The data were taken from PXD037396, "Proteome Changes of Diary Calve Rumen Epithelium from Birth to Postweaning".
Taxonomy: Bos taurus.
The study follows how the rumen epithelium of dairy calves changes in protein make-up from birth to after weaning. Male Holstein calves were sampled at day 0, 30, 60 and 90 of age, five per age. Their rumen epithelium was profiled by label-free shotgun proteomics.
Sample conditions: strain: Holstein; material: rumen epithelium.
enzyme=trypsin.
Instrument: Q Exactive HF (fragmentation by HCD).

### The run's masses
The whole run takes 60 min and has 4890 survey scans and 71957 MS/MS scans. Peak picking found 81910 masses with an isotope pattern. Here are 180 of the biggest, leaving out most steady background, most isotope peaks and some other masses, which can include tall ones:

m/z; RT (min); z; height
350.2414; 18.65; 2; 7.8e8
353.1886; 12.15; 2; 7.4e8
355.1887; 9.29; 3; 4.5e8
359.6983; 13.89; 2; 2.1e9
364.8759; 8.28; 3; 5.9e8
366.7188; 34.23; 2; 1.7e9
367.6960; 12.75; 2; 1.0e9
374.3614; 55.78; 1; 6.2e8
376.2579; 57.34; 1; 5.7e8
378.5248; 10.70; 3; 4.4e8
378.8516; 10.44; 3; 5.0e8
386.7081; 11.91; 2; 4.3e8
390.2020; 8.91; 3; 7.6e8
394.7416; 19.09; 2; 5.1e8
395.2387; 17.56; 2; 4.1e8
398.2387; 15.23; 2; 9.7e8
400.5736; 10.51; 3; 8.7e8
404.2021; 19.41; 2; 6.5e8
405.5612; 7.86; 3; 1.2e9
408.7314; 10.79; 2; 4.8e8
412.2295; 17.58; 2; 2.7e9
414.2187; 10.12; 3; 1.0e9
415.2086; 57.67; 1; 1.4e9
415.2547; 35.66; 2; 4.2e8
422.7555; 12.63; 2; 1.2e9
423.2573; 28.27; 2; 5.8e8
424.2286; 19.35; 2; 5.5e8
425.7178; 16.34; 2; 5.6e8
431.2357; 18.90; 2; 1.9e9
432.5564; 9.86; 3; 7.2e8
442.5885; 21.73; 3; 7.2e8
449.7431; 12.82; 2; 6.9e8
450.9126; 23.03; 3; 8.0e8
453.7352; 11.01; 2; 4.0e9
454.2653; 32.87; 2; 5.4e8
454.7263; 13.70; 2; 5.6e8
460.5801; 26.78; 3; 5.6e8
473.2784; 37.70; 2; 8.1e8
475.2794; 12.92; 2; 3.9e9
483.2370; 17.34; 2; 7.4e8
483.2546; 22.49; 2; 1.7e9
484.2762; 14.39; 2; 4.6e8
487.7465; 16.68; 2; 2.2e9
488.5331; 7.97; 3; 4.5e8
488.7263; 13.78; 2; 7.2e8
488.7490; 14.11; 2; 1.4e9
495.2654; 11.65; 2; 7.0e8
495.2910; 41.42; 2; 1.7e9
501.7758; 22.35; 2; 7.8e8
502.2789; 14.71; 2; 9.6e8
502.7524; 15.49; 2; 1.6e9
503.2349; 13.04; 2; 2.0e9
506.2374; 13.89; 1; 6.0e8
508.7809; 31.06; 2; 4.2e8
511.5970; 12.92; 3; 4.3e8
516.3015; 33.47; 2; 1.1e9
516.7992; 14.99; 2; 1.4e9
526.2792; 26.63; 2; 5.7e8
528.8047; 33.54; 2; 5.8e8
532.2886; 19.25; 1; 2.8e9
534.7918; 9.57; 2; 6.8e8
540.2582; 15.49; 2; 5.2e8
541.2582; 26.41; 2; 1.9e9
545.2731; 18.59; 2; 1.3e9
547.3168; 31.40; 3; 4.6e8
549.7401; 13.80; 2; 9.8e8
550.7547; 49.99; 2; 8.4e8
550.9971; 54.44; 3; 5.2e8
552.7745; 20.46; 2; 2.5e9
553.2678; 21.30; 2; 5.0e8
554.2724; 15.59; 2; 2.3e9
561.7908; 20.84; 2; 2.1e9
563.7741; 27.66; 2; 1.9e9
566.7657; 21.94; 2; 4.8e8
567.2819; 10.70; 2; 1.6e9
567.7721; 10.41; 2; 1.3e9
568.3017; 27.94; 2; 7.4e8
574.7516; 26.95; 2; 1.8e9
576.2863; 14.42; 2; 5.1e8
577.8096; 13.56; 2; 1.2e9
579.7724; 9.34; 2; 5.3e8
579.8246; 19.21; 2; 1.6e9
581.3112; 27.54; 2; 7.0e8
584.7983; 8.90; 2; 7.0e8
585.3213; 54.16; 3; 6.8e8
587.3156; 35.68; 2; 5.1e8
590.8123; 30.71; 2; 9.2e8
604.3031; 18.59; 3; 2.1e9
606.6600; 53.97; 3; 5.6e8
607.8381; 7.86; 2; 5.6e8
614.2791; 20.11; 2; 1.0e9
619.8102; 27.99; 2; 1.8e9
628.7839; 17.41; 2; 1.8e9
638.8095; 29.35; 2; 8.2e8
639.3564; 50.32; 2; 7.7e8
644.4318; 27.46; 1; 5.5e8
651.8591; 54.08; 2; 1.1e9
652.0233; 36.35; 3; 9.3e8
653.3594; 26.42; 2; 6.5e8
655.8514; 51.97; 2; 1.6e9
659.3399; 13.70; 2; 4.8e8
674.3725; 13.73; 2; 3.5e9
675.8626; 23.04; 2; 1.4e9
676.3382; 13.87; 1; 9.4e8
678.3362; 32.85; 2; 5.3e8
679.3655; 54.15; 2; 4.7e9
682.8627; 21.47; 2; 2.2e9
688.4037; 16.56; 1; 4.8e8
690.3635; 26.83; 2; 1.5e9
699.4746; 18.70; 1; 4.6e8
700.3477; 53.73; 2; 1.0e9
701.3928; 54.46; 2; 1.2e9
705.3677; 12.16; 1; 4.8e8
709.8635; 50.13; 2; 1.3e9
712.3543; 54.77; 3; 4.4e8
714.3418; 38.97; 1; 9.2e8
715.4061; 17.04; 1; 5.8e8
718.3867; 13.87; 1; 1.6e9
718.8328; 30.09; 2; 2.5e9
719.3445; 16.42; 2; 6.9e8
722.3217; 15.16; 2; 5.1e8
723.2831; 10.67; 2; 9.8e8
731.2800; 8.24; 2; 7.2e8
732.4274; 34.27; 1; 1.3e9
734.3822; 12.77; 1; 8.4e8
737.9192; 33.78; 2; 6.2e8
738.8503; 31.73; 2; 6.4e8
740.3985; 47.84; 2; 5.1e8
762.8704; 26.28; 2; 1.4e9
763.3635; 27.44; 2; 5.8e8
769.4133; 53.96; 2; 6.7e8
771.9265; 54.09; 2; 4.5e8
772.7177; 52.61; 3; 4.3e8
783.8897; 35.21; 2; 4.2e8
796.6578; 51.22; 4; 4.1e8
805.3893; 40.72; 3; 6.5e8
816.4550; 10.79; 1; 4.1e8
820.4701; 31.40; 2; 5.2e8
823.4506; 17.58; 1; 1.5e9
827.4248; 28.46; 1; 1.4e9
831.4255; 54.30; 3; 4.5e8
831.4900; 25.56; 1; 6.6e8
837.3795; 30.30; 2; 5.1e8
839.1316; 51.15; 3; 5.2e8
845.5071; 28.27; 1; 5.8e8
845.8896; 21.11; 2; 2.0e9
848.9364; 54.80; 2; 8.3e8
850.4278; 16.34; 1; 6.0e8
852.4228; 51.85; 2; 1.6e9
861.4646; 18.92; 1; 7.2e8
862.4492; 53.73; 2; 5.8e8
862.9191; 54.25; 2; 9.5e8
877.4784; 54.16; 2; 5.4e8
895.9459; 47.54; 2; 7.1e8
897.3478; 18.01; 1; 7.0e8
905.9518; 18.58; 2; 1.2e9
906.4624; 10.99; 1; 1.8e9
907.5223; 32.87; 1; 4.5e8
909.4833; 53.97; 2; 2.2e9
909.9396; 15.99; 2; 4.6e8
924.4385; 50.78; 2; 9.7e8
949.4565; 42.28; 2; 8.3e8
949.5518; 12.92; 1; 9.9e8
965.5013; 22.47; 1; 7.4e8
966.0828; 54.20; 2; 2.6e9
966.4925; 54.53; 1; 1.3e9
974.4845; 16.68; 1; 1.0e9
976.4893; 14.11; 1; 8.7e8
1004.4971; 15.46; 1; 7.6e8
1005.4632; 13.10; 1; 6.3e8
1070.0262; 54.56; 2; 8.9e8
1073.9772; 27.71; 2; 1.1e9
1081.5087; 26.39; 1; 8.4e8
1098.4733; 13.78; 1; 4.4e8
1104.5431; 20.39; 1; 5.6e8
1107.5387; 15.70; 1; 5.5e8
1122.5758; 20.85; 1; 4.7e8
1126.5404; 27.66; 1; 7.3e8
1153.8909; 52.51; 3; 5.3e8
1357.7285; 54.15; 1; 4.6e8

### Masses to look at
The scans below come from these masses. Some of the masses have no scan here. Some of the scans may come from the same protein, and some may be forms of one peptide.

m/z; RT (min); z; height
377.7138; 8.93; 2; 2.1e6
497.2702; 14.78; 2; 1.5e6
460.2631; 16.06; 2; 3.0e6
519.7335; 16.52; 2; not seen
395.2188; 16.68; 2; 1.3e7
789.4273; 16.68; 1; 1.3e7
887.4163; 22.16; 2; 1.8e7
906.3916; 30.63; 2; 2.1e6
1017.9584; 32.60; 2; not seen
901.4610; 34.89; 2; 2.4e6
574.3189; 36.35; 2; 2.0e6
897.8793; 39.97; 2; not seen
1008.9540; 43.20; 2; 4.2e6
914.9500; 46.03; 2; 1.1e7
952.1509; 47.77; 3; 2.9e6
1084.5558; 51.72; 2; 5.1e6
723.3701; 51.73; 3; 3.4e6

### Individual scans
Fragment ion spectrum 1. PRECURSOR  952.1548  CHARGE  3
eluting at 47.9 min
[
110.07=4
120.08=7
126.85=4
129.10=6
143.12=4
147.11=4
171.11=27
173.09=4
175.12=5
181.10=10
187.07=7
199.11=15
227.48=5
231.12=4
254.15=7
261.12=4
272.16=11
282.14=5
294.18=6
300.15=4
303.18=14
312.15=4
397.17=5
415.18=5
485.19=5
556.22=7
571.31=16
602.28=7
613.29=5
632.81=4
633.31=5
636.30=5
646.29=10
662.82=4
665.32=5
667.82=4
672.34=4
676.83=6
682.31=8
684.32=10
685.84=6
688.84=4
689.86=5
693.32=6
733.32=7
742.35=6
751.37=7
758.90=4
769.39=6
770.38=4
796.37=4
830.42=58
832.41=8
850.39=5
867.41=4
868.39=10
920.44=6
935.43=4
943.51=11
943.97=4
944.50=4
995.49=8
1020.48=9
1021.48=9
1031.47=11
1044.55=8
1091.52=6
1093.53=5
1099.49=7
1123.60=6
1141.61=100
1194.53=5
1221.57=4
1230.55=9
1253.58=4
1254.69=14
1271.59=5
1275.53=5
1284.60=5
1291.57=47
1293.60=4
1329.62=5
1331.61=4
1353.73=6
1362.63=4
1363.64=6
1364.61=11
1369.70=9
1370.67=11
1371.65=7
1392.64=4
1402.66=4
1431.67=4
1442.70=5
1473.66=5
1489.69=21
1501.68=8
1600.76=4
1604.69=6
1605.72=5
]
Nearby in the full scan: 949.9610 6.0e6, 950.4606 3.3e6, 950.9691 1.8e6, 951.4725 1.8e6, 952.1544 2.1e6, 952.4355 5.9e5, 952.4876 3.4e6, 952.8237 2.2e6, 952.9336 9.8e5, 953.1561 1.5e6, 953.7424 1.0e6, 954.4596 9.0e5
Fragment annotation:
- y1+, 147.11
- y7+, 830.42
- y8+, 943.51
- y9+, 1044.55
- y10+, 1141.61
- y10++, 571.31
- y11+, 1254.69
- b2+, 171.11
- b3+, 272.16
- b7+, 769.39
- b12+, 1271.59
- b12++, 636.30
- b13+, 1370.67
- b13++, 685.84
- b15+, 1600.76
- y1-H2O+, 129.10
- y10-H2O+, 1123.60
- y25-NH3++, 1369.70
- b3-H2O+, 254.15
- b12-H2O+, 1253.58
- b13-H2O++, 676.83
- b14-H2O++, 742.35
- a2+, 143.12
- int. AT, 173.09
- int. TP-H2O, 181.10
- int. TP, 199.11
- int. VM, 231.12
- int. PVD, 312.15
- int. PEEE, 485.19
- int. PEEEA, 556.22
- int. PEEEAK, 684.32
Interpretation: VATPVDWKN(deam)GDSVMVLPTIPEEEAKK, likely
Protein: Peroxiredoxin-6 (PRDX6, O77834), if the peptide is right

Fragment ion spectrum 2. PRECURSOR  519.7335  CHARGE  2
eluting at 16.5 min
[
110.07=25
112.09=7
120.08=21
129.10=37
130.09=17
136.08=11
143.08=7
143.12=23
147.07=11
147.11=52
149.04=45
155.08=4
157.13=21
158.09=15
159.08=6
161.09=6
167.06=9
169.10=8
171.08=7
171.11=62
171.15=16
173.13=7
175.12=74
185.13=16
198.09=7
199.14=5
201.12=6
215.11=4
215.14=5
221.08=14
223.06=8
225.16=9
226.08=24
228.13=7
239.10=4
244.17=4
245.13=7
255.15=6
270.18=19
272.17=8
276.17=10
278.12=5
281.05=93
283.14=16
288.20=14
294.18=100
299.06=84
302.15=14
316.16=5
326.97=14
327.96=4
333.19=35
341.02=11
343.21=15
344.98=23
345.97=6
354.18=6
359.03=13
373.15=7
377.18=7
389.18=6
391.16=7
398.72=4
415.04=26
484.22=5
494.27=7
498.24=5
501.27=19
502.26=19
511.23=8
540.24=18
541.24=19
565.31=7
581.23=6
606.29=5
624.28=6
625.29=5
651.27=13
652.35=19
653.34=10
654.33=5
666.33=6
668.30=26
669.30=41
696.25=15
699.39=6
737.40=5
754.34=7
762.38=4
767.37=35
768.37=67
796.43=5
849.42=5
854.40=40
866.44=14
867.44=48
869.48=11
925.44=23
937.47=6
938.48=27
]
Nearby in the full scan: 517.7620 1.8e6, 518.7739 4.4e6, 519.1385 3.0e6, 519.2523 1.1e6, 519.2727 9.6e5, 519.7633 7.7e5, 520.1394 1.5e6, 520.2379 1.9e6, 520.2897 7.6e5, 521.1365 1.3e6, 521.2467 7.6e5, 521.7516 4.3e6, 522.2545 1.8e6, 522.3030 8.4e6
Fragment annotation:
- y1+, 175.12
- y2+, 272.17
- y3+, 343.21
- b7+, 696.25
- y1-NH3+, 158.09
- y2-NH3+, 255.15
- parent-NH3++, 511.23
- Imm-R-NH3, 112.09
- Imm-Y, 136.08
Interpretation: MESGAYGAPR, very likely
Protein: Synaptogyrin-2 (SYNGR2, A7E3W5)
Likely also present: VAVVQYSDR, 2+, precursor 518.77. Ions: b2+ 171.11, b3+ 270.18, y3+ 377.18, y4+ 540.24, y5+ 668.30, y6+ 767.37, y7+ 866.44, y8+ 937.47

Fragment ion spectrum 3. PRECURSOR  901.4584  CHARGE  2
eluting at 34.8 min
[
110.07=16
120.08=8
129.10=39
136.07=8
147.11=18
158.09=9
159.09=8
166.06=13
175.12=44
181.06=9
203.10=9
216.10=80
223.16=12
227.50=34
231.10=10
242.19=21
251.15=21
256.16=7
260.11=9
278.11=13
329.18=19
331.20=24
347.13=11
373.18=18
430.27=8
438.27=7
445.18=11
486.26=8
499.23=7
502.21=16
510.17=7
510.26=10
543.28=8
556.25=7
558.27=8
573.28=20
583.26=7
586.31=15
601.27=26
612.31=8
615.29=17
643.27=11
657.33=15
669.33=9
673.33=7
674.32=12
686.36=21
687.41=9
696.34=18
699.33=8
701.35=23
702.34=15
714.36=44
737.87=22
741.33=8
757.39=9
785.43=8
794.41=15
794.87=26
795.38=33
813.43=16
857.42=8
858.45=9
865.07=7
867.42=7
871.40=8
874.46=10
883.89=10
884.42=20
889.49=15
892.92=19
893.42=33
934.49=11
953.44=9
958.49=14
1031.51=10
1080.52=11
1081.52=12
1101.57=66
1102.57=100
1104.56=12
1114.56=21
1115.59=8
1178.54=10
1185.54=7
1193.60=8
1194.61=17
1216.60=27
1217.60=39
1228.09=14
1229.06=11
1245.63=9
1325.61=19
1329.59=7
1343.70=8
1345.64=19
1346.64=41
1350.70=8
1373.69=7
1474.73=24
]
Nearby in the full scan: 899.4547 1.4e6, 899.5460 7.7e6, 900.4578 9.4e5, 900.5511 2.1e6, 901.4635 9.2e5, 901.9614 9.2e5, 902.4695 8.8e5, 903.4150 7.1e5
Fragment annotation:
- y1+, 175.12
- y4+, 430.27
- y7+, 687.41
- y9+, 889.49
- y11+, 1101.57
- y12+, 1216.60
- y13+, 1345.64
- y13++, 673.33
- b2+, 216.10
- b3+, 329.18
- b5+, 586.31
- b6+, 701.35
- y1-NH3+, 158.09
- int. AAI, 256.16
Interpretation: SQIKEDPDMASAVAAIR, near certain
Protein: Translation initiation factor eIF2B subunit alpha (EIF2B1, Q0IIF2)

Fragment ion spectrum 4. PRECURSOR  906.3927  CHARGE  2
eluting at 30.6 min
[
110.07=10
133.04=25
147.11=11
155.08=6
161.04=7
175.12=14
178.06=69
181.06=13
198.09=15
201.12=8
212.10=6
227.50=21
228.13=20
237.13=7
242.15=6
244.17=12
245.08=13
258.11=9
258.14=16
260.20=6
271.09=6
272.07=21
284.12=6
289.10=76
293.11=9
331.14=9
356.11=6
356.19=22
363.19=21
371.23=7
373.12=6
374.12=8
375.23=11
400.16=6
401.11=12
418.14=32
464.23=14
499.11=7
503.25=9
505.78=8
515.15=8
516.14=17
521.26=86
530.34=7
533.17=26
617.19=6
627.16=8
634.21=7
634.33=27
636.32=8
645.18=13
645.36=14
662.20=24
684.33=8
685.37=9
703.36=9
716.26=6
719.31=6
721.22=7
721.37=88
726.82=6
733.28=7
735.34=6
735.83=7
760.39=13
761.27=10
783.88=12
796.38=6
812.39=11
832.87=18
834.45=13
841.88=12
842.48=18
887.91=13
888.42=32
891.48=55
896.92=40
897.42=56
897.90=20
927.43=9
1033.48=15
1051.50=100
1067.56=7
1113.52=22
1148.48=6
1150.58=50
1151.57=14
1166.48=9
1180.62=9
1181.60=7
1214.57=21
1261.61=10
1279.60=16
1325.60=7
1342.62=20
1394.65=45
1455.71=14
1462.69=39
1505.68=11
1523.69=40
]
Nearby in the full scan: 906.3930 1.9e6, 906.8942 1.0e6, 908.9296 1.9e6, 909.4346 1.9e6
Fragment annotation:
- y1+, 147.11
- y3+, 363.19
- y4+, 464.23
- y5+, 521.26
- y6+, 634.33
- y7+, 721.37
- y8+, 834.45
- y9+, 891.48
- y10+, 1051.50
- y11+, 1150.58
- y12+, 1279.60
- y13+, 1394.65
- y14+, 1523.69
- b2+, 289.10
- b3+, 418.14
- b4+, 533.17
- b5+, 662.20
- b6+, 761.27
- y2-H2O+, 258.14
- y5-H2O+, 503.25
- y7-H2O+, 703.36
- y12-H2O+, 1261.61
- y14-H2O+, 1505.68
- b2-H2O+, 271.09
- b2-NH3+, 272.07
- b3-NH3+, 401.11
- b4-H2O+, 515.15
- b4-NH3+, 516.14
- b5-NH3+, 645.18
- a1+, 133.04
- a5+, 634.21
- a6+, 733.28
- int. IS, 201.12
- int. ED, 245.08
- int. QE, 258.11
- int. C(cam)GI, 331.14
- int. EDE-H2O, 356.11
- int. GISI, 371.23
- int. EDE, 374.12
Interpretation: C(cam)QEDEVC(cam)GISIGTSEK, near certain
Protein: Lymphocyte antigen 6 complex locus G6E (LY6G6E, A2VDW0)

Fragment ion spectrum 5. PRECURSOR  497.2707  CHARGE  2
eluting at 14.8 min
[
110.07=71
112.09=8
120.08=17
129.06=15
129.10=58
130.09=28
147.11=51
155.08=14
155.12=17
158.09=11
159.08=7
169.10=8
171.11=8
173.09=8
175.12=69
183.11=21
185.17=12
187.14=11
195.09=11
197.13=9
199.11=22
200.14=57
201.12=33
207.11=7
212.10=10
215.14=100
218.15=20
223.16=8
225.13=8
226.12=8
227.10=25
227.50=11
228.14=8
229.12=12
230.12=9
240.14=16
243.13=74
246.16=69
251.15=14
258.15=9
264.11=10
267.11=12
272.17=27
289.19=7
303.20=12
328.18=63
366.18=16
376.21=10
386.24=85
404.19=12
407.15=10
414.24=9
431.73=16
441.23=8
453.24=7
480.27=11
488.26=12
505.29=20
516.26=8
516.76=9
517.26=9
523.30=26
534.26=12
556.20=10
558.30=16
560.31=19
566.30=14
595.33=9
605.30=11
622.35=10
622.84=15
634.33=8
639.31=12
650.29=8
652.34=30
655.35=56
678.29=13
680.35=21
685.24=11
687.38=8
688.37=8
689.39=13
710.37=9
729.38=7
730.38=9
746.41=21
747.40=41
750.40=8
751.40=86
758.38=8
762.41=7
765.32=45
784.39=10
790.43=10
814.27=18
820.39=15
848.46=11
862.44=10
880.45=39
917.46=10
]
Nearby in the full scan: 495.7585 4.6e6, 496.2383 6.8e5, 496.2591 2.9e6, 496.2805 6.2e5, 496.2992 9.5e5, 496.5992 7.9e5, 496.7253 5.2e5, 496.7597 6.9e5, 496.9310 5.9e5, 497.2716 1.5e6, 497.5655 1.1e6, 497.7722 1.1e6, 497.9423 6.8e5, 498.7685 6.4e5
Fragment annotation:
- y1+, 147.11
- y2+, 218.15
- y3+, 289.19
- y4+, 386.24
- y5+, 523.30
- y6+, 652.34
- y7+, 751.40
- y7++, 376.21
- y8+, 880.45
- b2+, 243.13
- y1-H2O+, 129.10
- y1-NH3+, 130.09
- y2-H2O+, 200.14
- y2-NH3+, 201.12
- y6-H2O+, 634.33
- y8-H2O+, 862.44
- y8-H2O++, 431.73
- b2-H2O+, 225.13
- b7-H2O+, 758.38
- a2+, 215.14
- parent-H2O++, 488.26
- int. VEH, 366.18
- Imm-H, 110.07
Interpretation: LEVEHPAAK, near certain
Protein: T-complex protein 1 subunit alpha (TCP1, Q32L40)

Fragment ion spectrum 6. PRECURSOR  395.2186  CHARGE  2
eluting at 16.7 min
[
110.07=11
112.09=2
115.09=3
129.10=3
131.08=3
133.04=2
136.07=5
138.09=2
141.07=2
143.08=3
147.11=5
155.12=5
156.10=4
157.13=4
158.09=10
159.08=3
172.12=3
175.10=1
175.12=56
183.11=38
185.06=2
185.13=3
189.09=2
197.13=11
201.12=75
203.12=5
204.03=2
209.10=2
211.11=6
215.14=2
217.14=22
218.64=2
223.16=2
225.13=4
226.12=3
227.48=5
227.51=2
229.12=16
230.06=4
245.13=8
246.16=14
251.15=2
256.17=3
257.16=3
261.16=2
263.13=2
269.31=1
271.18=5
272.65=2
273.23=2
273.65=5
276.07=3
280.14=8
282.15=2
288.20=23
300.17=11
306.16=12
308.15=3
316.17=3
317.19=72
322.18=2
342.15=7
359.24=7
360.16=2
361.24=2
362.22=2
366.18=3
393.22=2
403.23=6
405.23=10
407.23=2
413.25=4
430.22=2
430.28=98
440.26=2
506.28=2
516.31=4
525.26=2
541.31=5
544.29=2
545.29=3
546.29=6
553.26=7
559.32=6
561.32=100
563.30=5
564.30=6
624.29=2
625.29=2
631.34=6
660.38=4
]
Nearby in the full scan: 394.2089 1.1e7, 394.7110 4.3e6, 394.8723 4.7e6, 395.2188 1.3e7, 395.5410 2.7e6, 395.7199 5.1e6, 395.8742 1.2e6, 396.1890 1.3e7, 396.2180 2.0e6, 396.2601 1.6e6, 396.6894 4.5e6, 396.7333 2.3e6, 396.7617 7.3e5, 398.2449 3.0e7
Fragment annotation:
- y1+, 175.12
- y2+, 246.16
- y3+, 317.19
- y4+, 430.28
- y5+, 561.32
- y6+, 660.38
- b3+, 360.16
- y1-NH3+, 158.09
- y3-NH3+, 300.17
- y4-NH3+, 413.25
- y5-NH3++, 272.65
- y6-NH3++, 322.18
- b2-H2O+, 211.11
- b3-H2O+, 342.15
- a2+, 201.12
- int. LA-CO, 157.13
- int. LA, 185.13
- int. ML-CO, 217.14
- int. ML, 245.13
- int. MLA, 316.17
- Imm-R-NH3, 112.09
Interpretation: EVMLAAR, near certain
Protein: Cytochrome c oxidase subunit 5B, mitochondrial (COX5B, P00428)
Likely also present: AAHLC(cam)AEAALR, 3+, precursor 394.87. Ions: b2+ 143.08, b3+ 280.14, y2+ 288.20, y3+ 359.24, b4+ 393.22, b5+ 553.26, y5+ 559.32, b6+ 624.29

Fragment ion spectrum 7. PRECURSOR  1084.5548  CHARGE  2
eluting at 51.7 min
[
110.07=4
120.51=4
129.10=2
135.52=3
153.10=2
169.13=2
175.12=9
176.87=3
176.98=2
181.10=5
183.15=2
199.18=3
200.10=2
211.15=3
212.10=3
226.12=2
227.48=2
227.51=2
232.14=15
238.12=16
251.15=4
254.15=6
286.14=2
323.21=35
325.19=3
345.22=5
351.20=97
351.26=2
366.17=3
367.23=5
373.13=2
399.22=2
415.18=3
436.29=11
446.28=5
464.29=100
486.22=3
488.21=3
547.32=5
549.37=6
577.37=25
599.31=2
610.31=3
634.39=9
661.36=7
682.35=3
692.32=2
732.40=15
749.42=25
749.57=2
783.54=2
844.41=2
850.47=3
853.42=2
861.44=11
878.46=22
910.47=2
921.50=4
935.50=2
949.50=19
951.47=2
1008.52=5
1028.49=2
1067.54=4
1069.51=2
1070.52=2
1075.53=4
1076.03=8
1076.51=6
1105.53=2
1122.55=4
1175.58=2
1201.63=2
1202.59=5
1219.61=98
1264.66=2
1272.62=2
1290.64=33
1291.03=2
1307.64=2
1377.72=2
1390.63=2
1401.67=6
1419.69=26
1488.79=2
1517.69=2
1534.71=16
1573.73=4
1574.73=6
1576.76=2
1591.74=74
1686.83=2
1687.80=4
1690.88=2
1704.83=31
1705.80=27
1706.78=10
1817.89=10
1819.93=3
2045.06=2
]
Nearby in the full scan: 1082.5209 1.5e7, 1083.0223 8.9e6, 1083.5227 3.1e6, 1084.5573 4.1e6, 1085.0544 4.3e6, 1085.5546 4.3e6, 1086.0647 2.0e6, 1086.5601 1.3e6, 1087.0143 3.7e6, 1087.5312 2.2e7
Fragment annotation:
- y1+, 175.12
- y2+, 232.14
- y3+, 345.22
- y4+, 446.28
- y5+, 547.32
- y6+, 661.36
- y7+, 732.40
- y8+, 861.44
- y9+, 1008.52
- y10+, 1122.55
- y11+, 1219.61
- y11++, 610.31
- y12+, 1290.64
- y13+, 1419.69
- y14+, 1534.71
- y15+, 1591.74
- y16+, 1704.83
- y17+, 1817.89
- y20+, 2045.06
- b2+, 181.10
- b3+, 238.12
- b4+, 351.20
- b5+, 464.29
- b6+, 577.37
- b7+, 634.39
- b8+, 749.42
- b9+, 878.46
- b10+, 949.50
- y8-NH3+, 844.41
- y10-NH3+, 1105.53
- y11-NH3+, 1202.59
- y12-H2O+, 1272.62
- y13-H2O+, 1401.67
- y14-NH3+, 1517.69
- y15-H2O+, 1573.73
- y15-NH3+, 1574.73
- y16-H2O+, 1686.83
- y16-NH3+, 1687.80
- b17-NH3+, 1705.80
- a2+, 153.10
- a4+, 323.21
- a5+, 436.29
- a6+, 549.37
- a9+, 850.47
- a10+, 921.50
- parent-H2O++, 1075.53
- parent-NH3++, 1076.03
- int. PN, 212.10
- int. LGD, 286.14
- int. GDEA, 373.13
- int. LLGD, 399.22
- int. LGDE, 415.18
- int. PNFE, 488.21
Interpretation: (+26)-PGGLLLGDEAPNFEANTTIGR, very likely
Protein: Peroxiredoxin-6 (PRDX6, O77834)

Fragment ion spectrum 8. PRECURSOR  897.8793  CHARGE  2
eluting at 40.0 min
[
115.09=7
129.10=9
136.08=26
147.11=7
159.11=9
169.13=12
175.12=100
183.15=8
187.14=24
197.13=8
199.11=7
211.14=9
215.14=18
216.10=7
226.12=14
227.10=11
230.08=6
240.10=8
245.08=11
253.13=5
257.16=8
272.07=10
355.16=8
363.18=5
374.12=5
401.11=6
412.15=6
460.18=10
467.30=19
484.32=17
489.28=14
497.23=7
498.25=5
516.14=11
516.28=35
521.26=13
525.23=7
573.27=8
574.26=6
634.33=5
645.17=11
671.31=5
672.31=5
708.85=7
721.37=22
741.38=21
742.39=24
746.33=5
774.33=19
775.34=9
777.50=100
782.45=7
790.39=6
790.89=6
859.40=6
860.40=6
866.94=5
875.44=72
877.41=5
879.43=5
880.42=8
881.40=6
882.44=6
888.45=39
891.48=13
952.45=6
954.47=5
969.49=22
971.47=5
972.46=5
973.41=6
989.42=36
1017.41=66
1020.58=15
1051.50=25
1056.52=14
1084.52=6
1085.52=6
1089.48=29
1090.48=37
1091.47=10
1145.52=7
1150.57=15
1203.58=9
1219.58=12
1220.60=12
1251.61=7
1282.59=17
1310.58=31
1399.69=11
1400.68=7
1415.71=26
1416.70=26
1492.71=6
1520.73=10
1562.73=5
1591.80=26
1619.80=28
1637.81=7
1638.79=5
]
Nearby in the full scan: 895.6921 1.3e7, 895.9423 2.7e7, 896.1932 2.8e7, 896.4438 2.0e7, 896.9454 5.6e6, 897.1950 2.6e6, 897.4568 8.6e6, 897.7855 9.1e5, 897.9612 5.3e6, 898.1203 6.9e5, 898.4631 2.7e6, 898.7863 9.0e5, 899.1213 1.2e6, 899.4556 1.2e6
Fragment annotation:
- y1+, 147.11
- y3+, 363.18
- y5+, 521.26
- y6+, 634.33
- y7+, 721.37
- y9+, 891.48
- y10+, 1051.50
- y11+, 1150.57
- b2+, 272.07
- b3+, 401.11
- b4+, 516.14
- b5+, 645.17
- y1-H2O+, 129.10
Interpretation: C(cam)Q(-nh3)EDEVC(cam)GISIGTSEK, toss-up
Protein: Lymphocyte antigen 6 complex locus G6E (LY6G6E, A2VDW0), if the peptide is right

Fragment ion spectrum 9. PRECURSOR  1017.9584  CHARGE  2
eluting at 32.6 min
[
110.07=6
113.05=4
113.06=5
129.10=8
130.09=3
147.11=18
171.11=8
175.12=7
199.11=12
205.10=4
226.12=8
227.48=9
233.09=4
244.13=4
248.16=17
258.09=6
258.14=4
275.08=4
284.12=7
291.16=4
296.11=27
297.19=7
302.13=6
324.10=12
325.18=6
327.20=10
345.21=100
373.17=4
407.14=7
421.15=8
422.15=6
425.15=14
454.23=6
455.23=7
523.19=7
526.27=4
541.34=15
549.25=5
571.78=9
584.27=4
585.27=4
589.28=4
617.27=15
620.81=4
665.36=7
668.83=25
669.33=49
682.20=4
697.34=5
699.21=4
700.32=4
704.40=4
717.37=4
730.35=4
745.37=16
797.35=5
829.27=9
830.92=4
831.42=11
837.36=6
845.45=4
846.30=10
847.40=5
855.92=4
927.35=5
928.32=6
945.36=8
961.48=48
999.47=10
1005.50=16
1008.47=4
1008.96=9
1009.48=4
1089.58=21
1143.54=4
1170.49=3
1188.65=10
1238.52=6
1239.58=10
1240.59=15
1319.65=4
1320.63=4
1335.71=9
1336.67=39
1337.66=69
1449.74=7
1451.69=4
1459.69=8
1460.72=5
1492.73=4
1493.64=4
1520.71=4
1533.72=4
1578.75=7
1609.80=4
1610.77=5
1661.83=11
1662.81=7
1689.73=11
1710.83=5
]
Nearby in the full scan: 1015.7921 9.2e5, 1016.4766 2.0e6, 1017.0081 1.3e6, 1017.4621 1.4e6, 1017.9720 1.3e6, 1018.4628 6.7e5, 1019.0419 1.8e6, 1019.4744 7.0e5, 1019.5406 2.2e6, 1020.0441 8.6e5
Fragment annotation:
- y1+, 147.11
- y2+, 248.16
- y3+, 345.21
- y5+, 541.34
- y6+, 704.40
- y8+, 961.48
- y9+, 1089.58
- y10+, 1188.65
- y11+, 1335.71
- y12+, 1449.74
- y13+, 1609.80
- y14+, 1710.83
- y14++, 855.92
- b2+, 324.10
- b3+, 425.15
- b6+, 846.30
- b7+, 945.36
- b9+, 1170.49
- b13+, 1689.73
- y1-H2O+, 129.10
- y1-NH3+, 130.09
- y3-H2O+, 327.20
- y7-NH3+, 847.40
- b3-H2O+, 407.14
- b5-NH3+, 682.20
- b6-NH3+, 829.27
- b7-H2O+, 927.35
- b7-NH3+, 928.32
- a2+, 296.11
- parent-H2O++, 1008.47
- parent-NH3++, 1008.96
- int. PT-CO, 171.11
- int. PT, 199.11
- int. PC(cam), 258.09
- int. C(cam)N, 275.08
- int. PC(cam)Y, 421.15
- int. C(cam)NF, 422.15
- int. TC(cam)NF, 523.19
- int. KPC(cam)Y, 549.25
- int. PC(cam)YPV, 617.27
Interpretation: C(cam)YTC(cam)NFVKPC(cam)YPVPTK with an M+1 precursor, very likely
Protein: Lymphocyte antigen 6 complex locus G6E (LY6G6E, A2VDW0)

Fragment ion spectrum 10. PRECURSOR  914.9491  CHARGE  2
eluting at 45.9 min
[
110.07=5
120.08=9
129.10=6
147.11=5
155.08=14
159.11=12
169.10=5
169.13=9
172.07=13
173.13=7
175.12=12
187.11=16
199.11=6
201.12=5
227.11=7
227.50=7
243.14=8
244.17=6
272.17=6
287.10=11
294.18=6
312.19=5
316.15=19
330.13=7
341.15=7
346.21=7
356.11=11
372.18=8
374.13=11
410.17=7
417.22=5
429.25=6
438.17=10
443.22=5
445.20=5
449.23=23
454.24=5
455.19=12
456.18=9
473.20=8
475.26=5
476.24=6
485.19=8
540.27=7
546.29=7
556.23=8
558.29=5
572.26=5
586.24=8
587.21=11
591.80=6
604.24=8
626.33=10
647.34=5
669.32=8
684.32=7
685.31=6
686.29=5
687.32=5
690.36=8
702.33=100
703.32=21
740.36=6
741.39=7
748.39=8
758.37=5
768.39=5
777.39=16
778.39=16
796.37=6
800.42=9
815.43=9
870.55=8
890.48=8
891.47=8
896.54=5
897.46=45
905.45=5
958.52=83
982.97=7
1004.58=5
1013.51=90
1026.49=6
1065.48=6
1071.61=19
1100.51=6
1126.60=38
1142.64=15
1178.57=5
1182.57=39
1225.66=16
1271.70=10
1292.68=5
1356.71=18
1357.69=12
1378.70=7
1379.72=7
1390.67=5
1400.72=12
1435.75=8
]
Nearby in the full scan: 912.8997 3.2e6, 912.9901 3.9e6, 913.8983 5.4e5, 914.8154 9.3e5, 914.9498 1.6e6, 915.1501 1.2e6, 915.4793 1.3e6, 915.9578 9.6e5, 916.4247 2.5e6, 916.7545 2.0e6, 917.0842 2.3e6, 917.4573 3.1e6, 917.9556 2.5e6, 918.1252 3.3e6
Fragment annotation:
- y1+, 147.11
- y4+, 476.24
- y6+, 702.33
- y7+, 815.43
- y9+, 1013.51
- y10+, 1126.60
- y11+, 1225.66
- y12+, 1356.71
- b2+, 172.07
- b3+, 287.10
- b4+, 374.13
- b5+, 473.20
- b6+, 604.24
- b7+, 703.32
- y1-H2O+, 129.10
- y2-NH3+, 201.12
- y6-H2O+, 684.32
- b4-H2O+, 356.11
- b5-H2O+, 455.19
- b5-NH3+, 456.18
- b6-H2O+, 586.24
- b6-NH3+, 587.21
- b7-H2O+, 685.31
- b7-NH3+, 686.29
- a5+, 445.20
- int. LPT-H2O, 294.18
- int. LPT, 312.19
- int. EEA, 330.13
Interpretation: NGDSVMVLPTIPEEEAK, near certain
Protein: Peroxiredoxin-6 (PRDX6, O77834)

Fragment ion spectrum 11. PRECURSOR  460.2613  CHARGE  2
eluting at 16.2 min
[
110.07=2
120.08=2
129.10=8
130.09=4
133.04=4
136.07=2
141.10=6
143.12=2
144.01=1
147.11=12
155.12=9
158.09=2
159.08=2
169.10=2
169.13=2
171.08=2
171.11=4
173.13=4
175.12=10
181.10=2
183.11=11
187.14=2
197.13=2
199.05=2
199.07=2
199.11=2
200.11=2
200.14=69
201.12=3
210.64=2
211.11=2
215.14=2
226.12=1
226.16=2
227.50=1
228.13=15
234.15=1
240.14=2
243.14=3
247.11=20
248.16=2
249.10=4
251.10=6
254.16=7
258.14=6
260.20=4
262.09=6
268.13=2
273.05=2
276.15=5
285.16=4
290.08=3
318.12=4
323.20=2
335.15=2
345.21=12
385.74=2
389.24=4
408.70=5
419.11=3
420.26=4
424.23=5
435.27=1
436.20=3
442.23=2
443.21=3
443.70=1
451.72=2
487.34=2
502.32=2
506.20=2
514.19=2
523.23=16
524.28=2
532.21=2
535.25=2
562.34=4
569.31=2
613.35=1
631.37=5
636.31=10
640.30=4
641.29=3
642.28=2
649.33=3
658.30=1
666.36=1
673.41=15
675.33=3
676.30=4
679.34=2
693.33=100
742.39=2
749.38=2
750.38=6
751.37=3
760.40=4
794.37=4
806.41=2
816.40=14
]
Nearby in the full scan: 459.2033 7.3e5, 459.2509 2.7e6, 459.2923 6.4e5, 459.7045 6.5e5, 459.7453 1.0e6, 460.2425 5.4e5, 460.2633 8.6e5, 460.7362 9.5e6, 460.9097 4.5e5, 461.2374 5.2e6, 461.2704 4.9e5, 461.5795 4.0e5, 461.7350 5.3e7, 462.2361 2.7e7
Fragment annotation: -
Interpretation: unidentified

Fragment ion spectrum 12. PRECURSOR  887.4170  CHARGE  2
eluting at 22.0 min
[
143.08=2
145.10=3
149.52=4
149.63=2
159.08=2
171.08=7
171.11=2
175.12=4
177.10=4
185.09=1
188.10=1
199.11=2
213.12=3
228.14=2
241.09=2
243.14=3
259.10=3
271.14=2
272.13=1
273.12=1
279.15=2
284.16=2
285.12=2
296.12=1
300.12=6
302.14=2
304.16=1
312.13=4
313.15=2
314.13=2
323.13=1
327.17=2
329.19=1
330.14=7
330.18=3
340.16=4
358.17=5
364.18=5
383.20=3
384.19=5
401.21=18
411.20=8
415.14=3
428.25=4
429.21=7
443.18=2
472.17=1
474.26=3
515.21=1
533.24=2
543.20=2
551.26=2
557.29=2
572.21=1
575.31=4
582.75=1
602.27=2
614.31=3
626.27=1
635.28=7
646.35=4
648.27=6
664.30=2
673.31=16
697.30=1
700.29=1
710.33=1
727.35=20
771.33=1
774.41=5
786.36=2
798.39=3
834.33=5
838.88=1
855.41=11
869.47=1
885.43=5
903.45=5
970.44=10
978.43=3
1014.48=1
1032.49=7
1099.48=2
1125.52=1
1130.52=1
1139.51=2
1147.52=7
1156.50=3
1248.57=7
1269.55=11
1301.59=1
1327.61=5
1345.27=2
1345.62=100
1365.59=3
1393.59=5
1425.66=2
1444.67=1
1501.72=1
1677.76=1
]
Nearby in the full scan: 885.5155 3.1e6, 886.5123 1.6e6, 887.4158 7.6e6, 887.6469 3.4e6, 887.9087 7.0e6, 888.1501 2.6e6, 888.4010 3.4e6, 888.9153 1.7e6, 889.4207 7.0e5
Fragment annotation:
- y1+, 175.12
- y2+, 304.16
- y4+, 474.26
- y5+, 575.31
- y6+, 646.35
- y7+, 774.41
- y8+, 903.45
- y9+, 1032.49
- y10+, 1147.52
- y11+, 1248.57
- y12+, 1345.62
- y12++, 673.31
- y13+, 1444.67
- y14+, 1501.72
- b2+, 159.08
- b4+, 273.12
- b5+, 330.14
- b6+, 429.21
- y8-H2O+, 885.43
- y9-H2O+, 1014.48
- y10-NH3+, 1130.52
- y12-H2O+, 1327.61
- y12-H2O++, 664.30
- b5-H2O+, 312.13
- b6-H2O+, 411.20
- a3+, 188.10
- a5+, 302.14
- a6+, 401.21
- int. GL, 171.11
- int. PT, 199.11
- int. SGGG, 259.10
- int. GGGV, 271.14
- int. PTD-H2O, 296.12
- int. PTD, 314.13
- int. QATG, 358.17
- int. PTDE, 443.18
Interpretation: ASGGGVPTDEEQATGLER, near certain
Protein: Cytochrome c oxidase subunit 5B, mitochondrial (COX5B, P00428)

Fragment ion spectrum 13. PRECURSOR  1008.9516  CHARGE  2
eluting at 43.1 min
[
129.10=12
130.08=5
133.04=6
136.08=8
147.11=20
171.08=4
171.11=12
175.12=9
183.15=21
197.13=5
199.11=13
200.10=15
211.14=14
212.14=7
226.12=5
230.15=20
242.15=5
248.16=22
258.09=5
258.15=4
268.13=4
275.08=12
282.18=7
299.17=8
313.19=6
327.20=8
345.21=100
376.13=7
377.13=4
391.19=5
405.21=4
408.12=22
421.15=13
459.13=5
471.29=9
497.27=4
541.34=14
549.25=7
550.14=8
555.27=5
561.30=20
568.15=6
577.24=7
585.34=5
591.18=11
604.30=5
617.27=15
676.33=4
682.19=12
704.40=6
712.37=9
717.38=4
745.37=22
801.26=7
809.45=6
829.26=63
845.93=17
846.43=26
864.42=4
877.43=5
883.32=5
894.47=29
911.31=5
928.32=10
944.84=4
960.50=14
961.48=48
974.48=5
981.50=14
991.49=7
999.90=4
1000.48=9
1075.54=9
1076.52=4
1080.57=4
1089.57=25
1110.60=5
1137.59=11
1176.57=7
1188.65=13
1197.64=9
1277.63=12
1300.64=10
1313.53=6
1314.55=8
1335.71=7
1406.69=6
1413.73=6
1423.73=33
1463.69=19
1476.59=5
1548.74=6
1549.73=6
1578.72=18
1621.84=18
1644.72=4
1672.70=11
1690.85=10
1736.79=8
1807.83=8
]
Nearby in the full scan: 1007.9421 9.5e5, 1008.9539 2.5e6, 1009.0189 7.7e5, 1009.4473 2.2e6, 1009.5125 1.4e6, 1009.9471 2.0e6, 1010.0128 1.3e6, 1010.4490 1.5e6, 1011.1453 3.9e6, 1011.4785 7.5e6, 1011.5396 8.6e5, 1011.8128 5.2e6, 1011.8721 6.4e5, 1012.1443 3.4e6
Fragment annotation:
- y1+, 147.11
- y2+, 248.16
- y3+, 345.21
- y5+, 541.34
- y6+, 704.40
- y7+, 864.42
- y8+, 961.48
- y9+, 1089.57
- y10+, 1188.65
- y11+, 1335.71
- b3+, 408.12
- b4+, 568.15
- b5+, 682.19
- b6+, 829.26
- b7+, 928.32
- b9++, 577.24
- b10+, 1313.53
- b11+, 1476.59
- b13+, 1672.70
- y1-H2O+, 129.10
- y1-NH3+, 130.08
- y2-H2O+, 230.15
- y3-H2O+, 327.20
- y7-H2O+, 846.43
- b4-H2O+, 550.14
- b7-NH3+, 911.31
- int. PT-CO, 171.11
- int. PV, 197.13
- int. PT, 199.11
- int. PC(cam), 258.09
- int. C(cam)N, 275.08
- int. TC(cam)N, 376.13
- int. PC(cam)Y, 421.15
- int. KPC(cam)Y, 549.25
- int. PC(cam)YPV, 617.27
- Imm-C(cam), 133.04
- Imm-Y, 136.08
Interpretation: C(pyrocam)YTC(cam)NFVKPC(cam)YPVPTK, likely
Protein: Lymphocyte antigen 6 complex locus G6E (LY6G6E, A2VDW0), if the peptide is right

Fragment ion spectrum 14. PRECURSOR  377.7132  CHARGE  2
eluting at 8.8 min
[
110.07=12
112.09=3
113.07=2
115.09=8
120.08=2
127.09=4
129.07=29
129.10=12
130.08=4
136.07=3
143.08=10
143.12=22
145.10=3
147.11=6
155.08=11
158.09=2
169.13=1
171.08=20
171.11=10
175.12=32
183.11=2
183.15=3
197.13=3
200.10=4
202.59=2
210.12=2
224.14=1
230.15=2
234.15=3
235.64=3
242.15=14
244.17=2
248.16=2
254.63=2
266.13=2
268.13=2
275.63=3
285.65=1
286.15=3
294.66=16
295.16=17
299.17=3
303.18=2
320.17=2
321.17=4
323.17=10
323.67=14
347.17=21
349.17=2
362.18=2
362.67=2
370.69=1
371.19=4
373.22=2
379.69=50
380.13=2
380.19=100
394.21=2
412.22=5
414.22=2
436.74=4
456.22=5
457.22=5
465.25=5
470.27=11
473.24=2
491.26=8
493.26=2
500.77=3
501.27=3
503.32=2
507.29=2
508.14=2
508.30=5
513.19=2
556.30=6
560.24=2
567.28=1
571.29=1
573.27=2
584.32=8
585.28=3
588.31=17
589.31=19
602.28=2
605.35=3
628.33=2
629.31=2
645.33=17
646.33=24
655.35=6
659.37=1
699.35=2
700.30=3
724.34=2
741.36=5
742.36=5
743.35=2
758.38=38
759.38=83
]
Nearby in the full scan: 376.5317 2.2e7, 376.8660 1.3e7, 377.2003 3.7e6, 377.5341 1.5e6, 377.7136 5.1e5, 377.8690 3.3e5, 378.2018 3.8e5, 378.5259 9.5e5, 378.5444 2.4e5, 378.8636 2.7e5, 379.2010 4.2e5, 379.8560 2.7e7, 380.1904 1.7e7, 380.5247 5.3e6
Fragment annotation:
- y3+, 373.22
- y4+, 470.27
- y4++, 235.64
- y5+, 584.32
- y6+, 655.35
- b2+, 171.11
- b3-NH3+, 268.13
- b5-H2O+, 465.25
- a2+, 143.12
- Imm-R-NH3, 112.09
Interpretation: VANPTRP, very likely
Protein: Serpin family D member 1 (SERPIND1, F6R4P6)

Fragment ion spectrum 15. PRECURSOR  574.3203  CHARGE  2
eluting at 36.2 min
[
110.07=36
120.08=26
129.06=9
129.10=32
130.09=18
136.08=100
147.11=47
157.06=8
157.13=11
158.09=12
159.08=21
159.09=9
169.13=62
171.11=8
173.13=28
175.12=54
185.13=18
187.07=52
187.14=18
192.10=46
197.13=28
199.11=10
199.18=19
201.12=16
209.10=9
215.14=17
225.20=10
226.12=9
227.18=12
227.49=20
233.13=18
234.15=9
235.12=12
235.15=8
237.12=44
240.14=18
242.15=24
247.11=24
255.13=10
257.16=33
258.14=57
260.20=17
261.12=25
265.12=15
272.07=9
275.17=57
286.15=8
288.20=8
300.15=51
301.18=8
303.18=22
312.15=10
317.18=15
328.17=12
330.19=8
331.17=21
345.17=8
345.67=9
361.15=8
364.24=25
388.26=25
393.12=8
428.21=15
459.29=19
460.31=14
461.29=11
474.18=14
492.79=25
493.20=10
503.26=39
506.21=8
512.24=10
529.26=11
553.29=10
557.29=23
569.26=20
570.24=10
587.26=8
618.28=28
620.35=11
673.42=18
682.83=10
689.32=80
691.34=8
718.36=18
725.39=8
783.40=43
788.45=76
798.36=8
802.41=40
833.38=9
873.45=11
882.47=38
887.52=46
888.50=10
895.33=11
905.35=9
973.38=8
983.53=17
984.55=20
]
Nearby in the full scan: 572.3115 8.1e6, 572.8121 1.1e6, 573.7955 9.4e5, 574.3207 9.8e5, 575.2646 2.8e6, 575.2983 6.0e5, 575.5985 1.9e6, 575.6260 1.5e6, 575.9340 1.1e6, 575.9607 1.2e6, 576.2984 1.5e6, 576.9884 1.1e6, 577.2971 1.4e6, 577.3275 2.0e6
Fragment annotation:
- y1+, 147.11
- y2+, 260.20
- y6+, 673.42
- y7+, 788.45
- y8+, 887.52
- y9++, 492.79
- b2+, 261.12
- y1-H2O+, 129.10
- y1-NH3+, 130.09
- b9-H2O+, 983.53
- a2+, 233.13
- Imm-Y, 136.08
Interpretation: YPVN(deam)SINVLK, very likely
Protein: T-complex protein 1 subunit alpha (TCP1, Q32L40)

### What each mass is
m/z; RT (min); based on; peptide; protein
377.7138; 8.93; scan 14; VANPTRP; SERPIND1
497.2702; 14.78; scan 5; LEVEHPAAK; TCP1
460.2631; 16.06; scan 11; unlabelled; -
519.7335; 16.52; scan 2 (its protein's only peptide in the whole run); MESGAYGAPR; SYNGR2 (rests on one peptide)
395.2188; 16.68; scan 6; EVMLAAR; COX5B
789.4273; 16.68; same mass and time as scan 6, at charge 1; EVMLAAR; COX5B
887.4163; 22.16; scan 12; ASGGGVPTDEEQATGLER; COX5B
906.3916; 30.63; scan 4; C(cam)QEDEVC(cam)GISIGTSEK; LY6G6E
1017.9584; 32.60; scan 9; C(cam)YTC(cam)NFVKPC(cam)YPVPTK with an M+1 precursor; LY6G6E
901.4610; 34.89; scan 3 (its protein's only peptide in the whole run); SQIKEDPDMASAVAAIR; EIF2B1 (rests on one peptide)
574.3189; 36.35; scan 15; YPVN(deam)SINVLK; TCP1
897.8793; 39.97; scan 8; C(cam)Q(-nh3)EDEVC(cam)GISIGTSEK (only a guess); LY6G6E, if the peptide is right
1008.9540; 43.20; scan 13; C(pyrocam)YTC(cam)NFVKPC(cam)YPVPTK (uncertain); LY6G6E, if the peptide is right
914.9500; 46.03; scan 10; NGDSVMVLPTIPEEEAK; PRDX6
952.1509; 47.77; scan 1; VATPVDWKN(deam)GDSVMVLPTIPEEEAKK (uncertain); PRDX6, if the peptide is right
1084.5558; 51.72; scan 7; (+26)-PGGLLLGDEAPNFEANTTIGR; PRDX6
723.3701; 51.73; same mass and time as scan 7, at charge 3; (+26)-PGGLLLGDEAPNFEANTTIGR; PRDX6

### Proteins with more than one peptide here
- Scans 4 and 9: 2 peptides of Lymphocyte antigen 6 complex locus G6E (LY6G6E, A2VDW0). These scans cover residues 30-61 of its 158 residues. Scans 8 and 13 may belong here too.
- Scans 5 and 15: 2 peptides of T-complex protein 1 subunit alpha (TCP1, Q32L40). These scans cover residues 65-73 and 190-199 of its 556 residues.
- Scans 6 and 12: 2 peptides of Cytochrome c oxidase subunit 5B, mitochondrial (COX5B, P00428). These scans cover residues 32-56 of its 129 residues.
- Scans 7 and 10: 2 peptides of Peroxiredoxin-6 (PRDX6, O77834). These scans cover residues 2-22 and 183-199 of its 224 residues. Scan 1 may belong here too.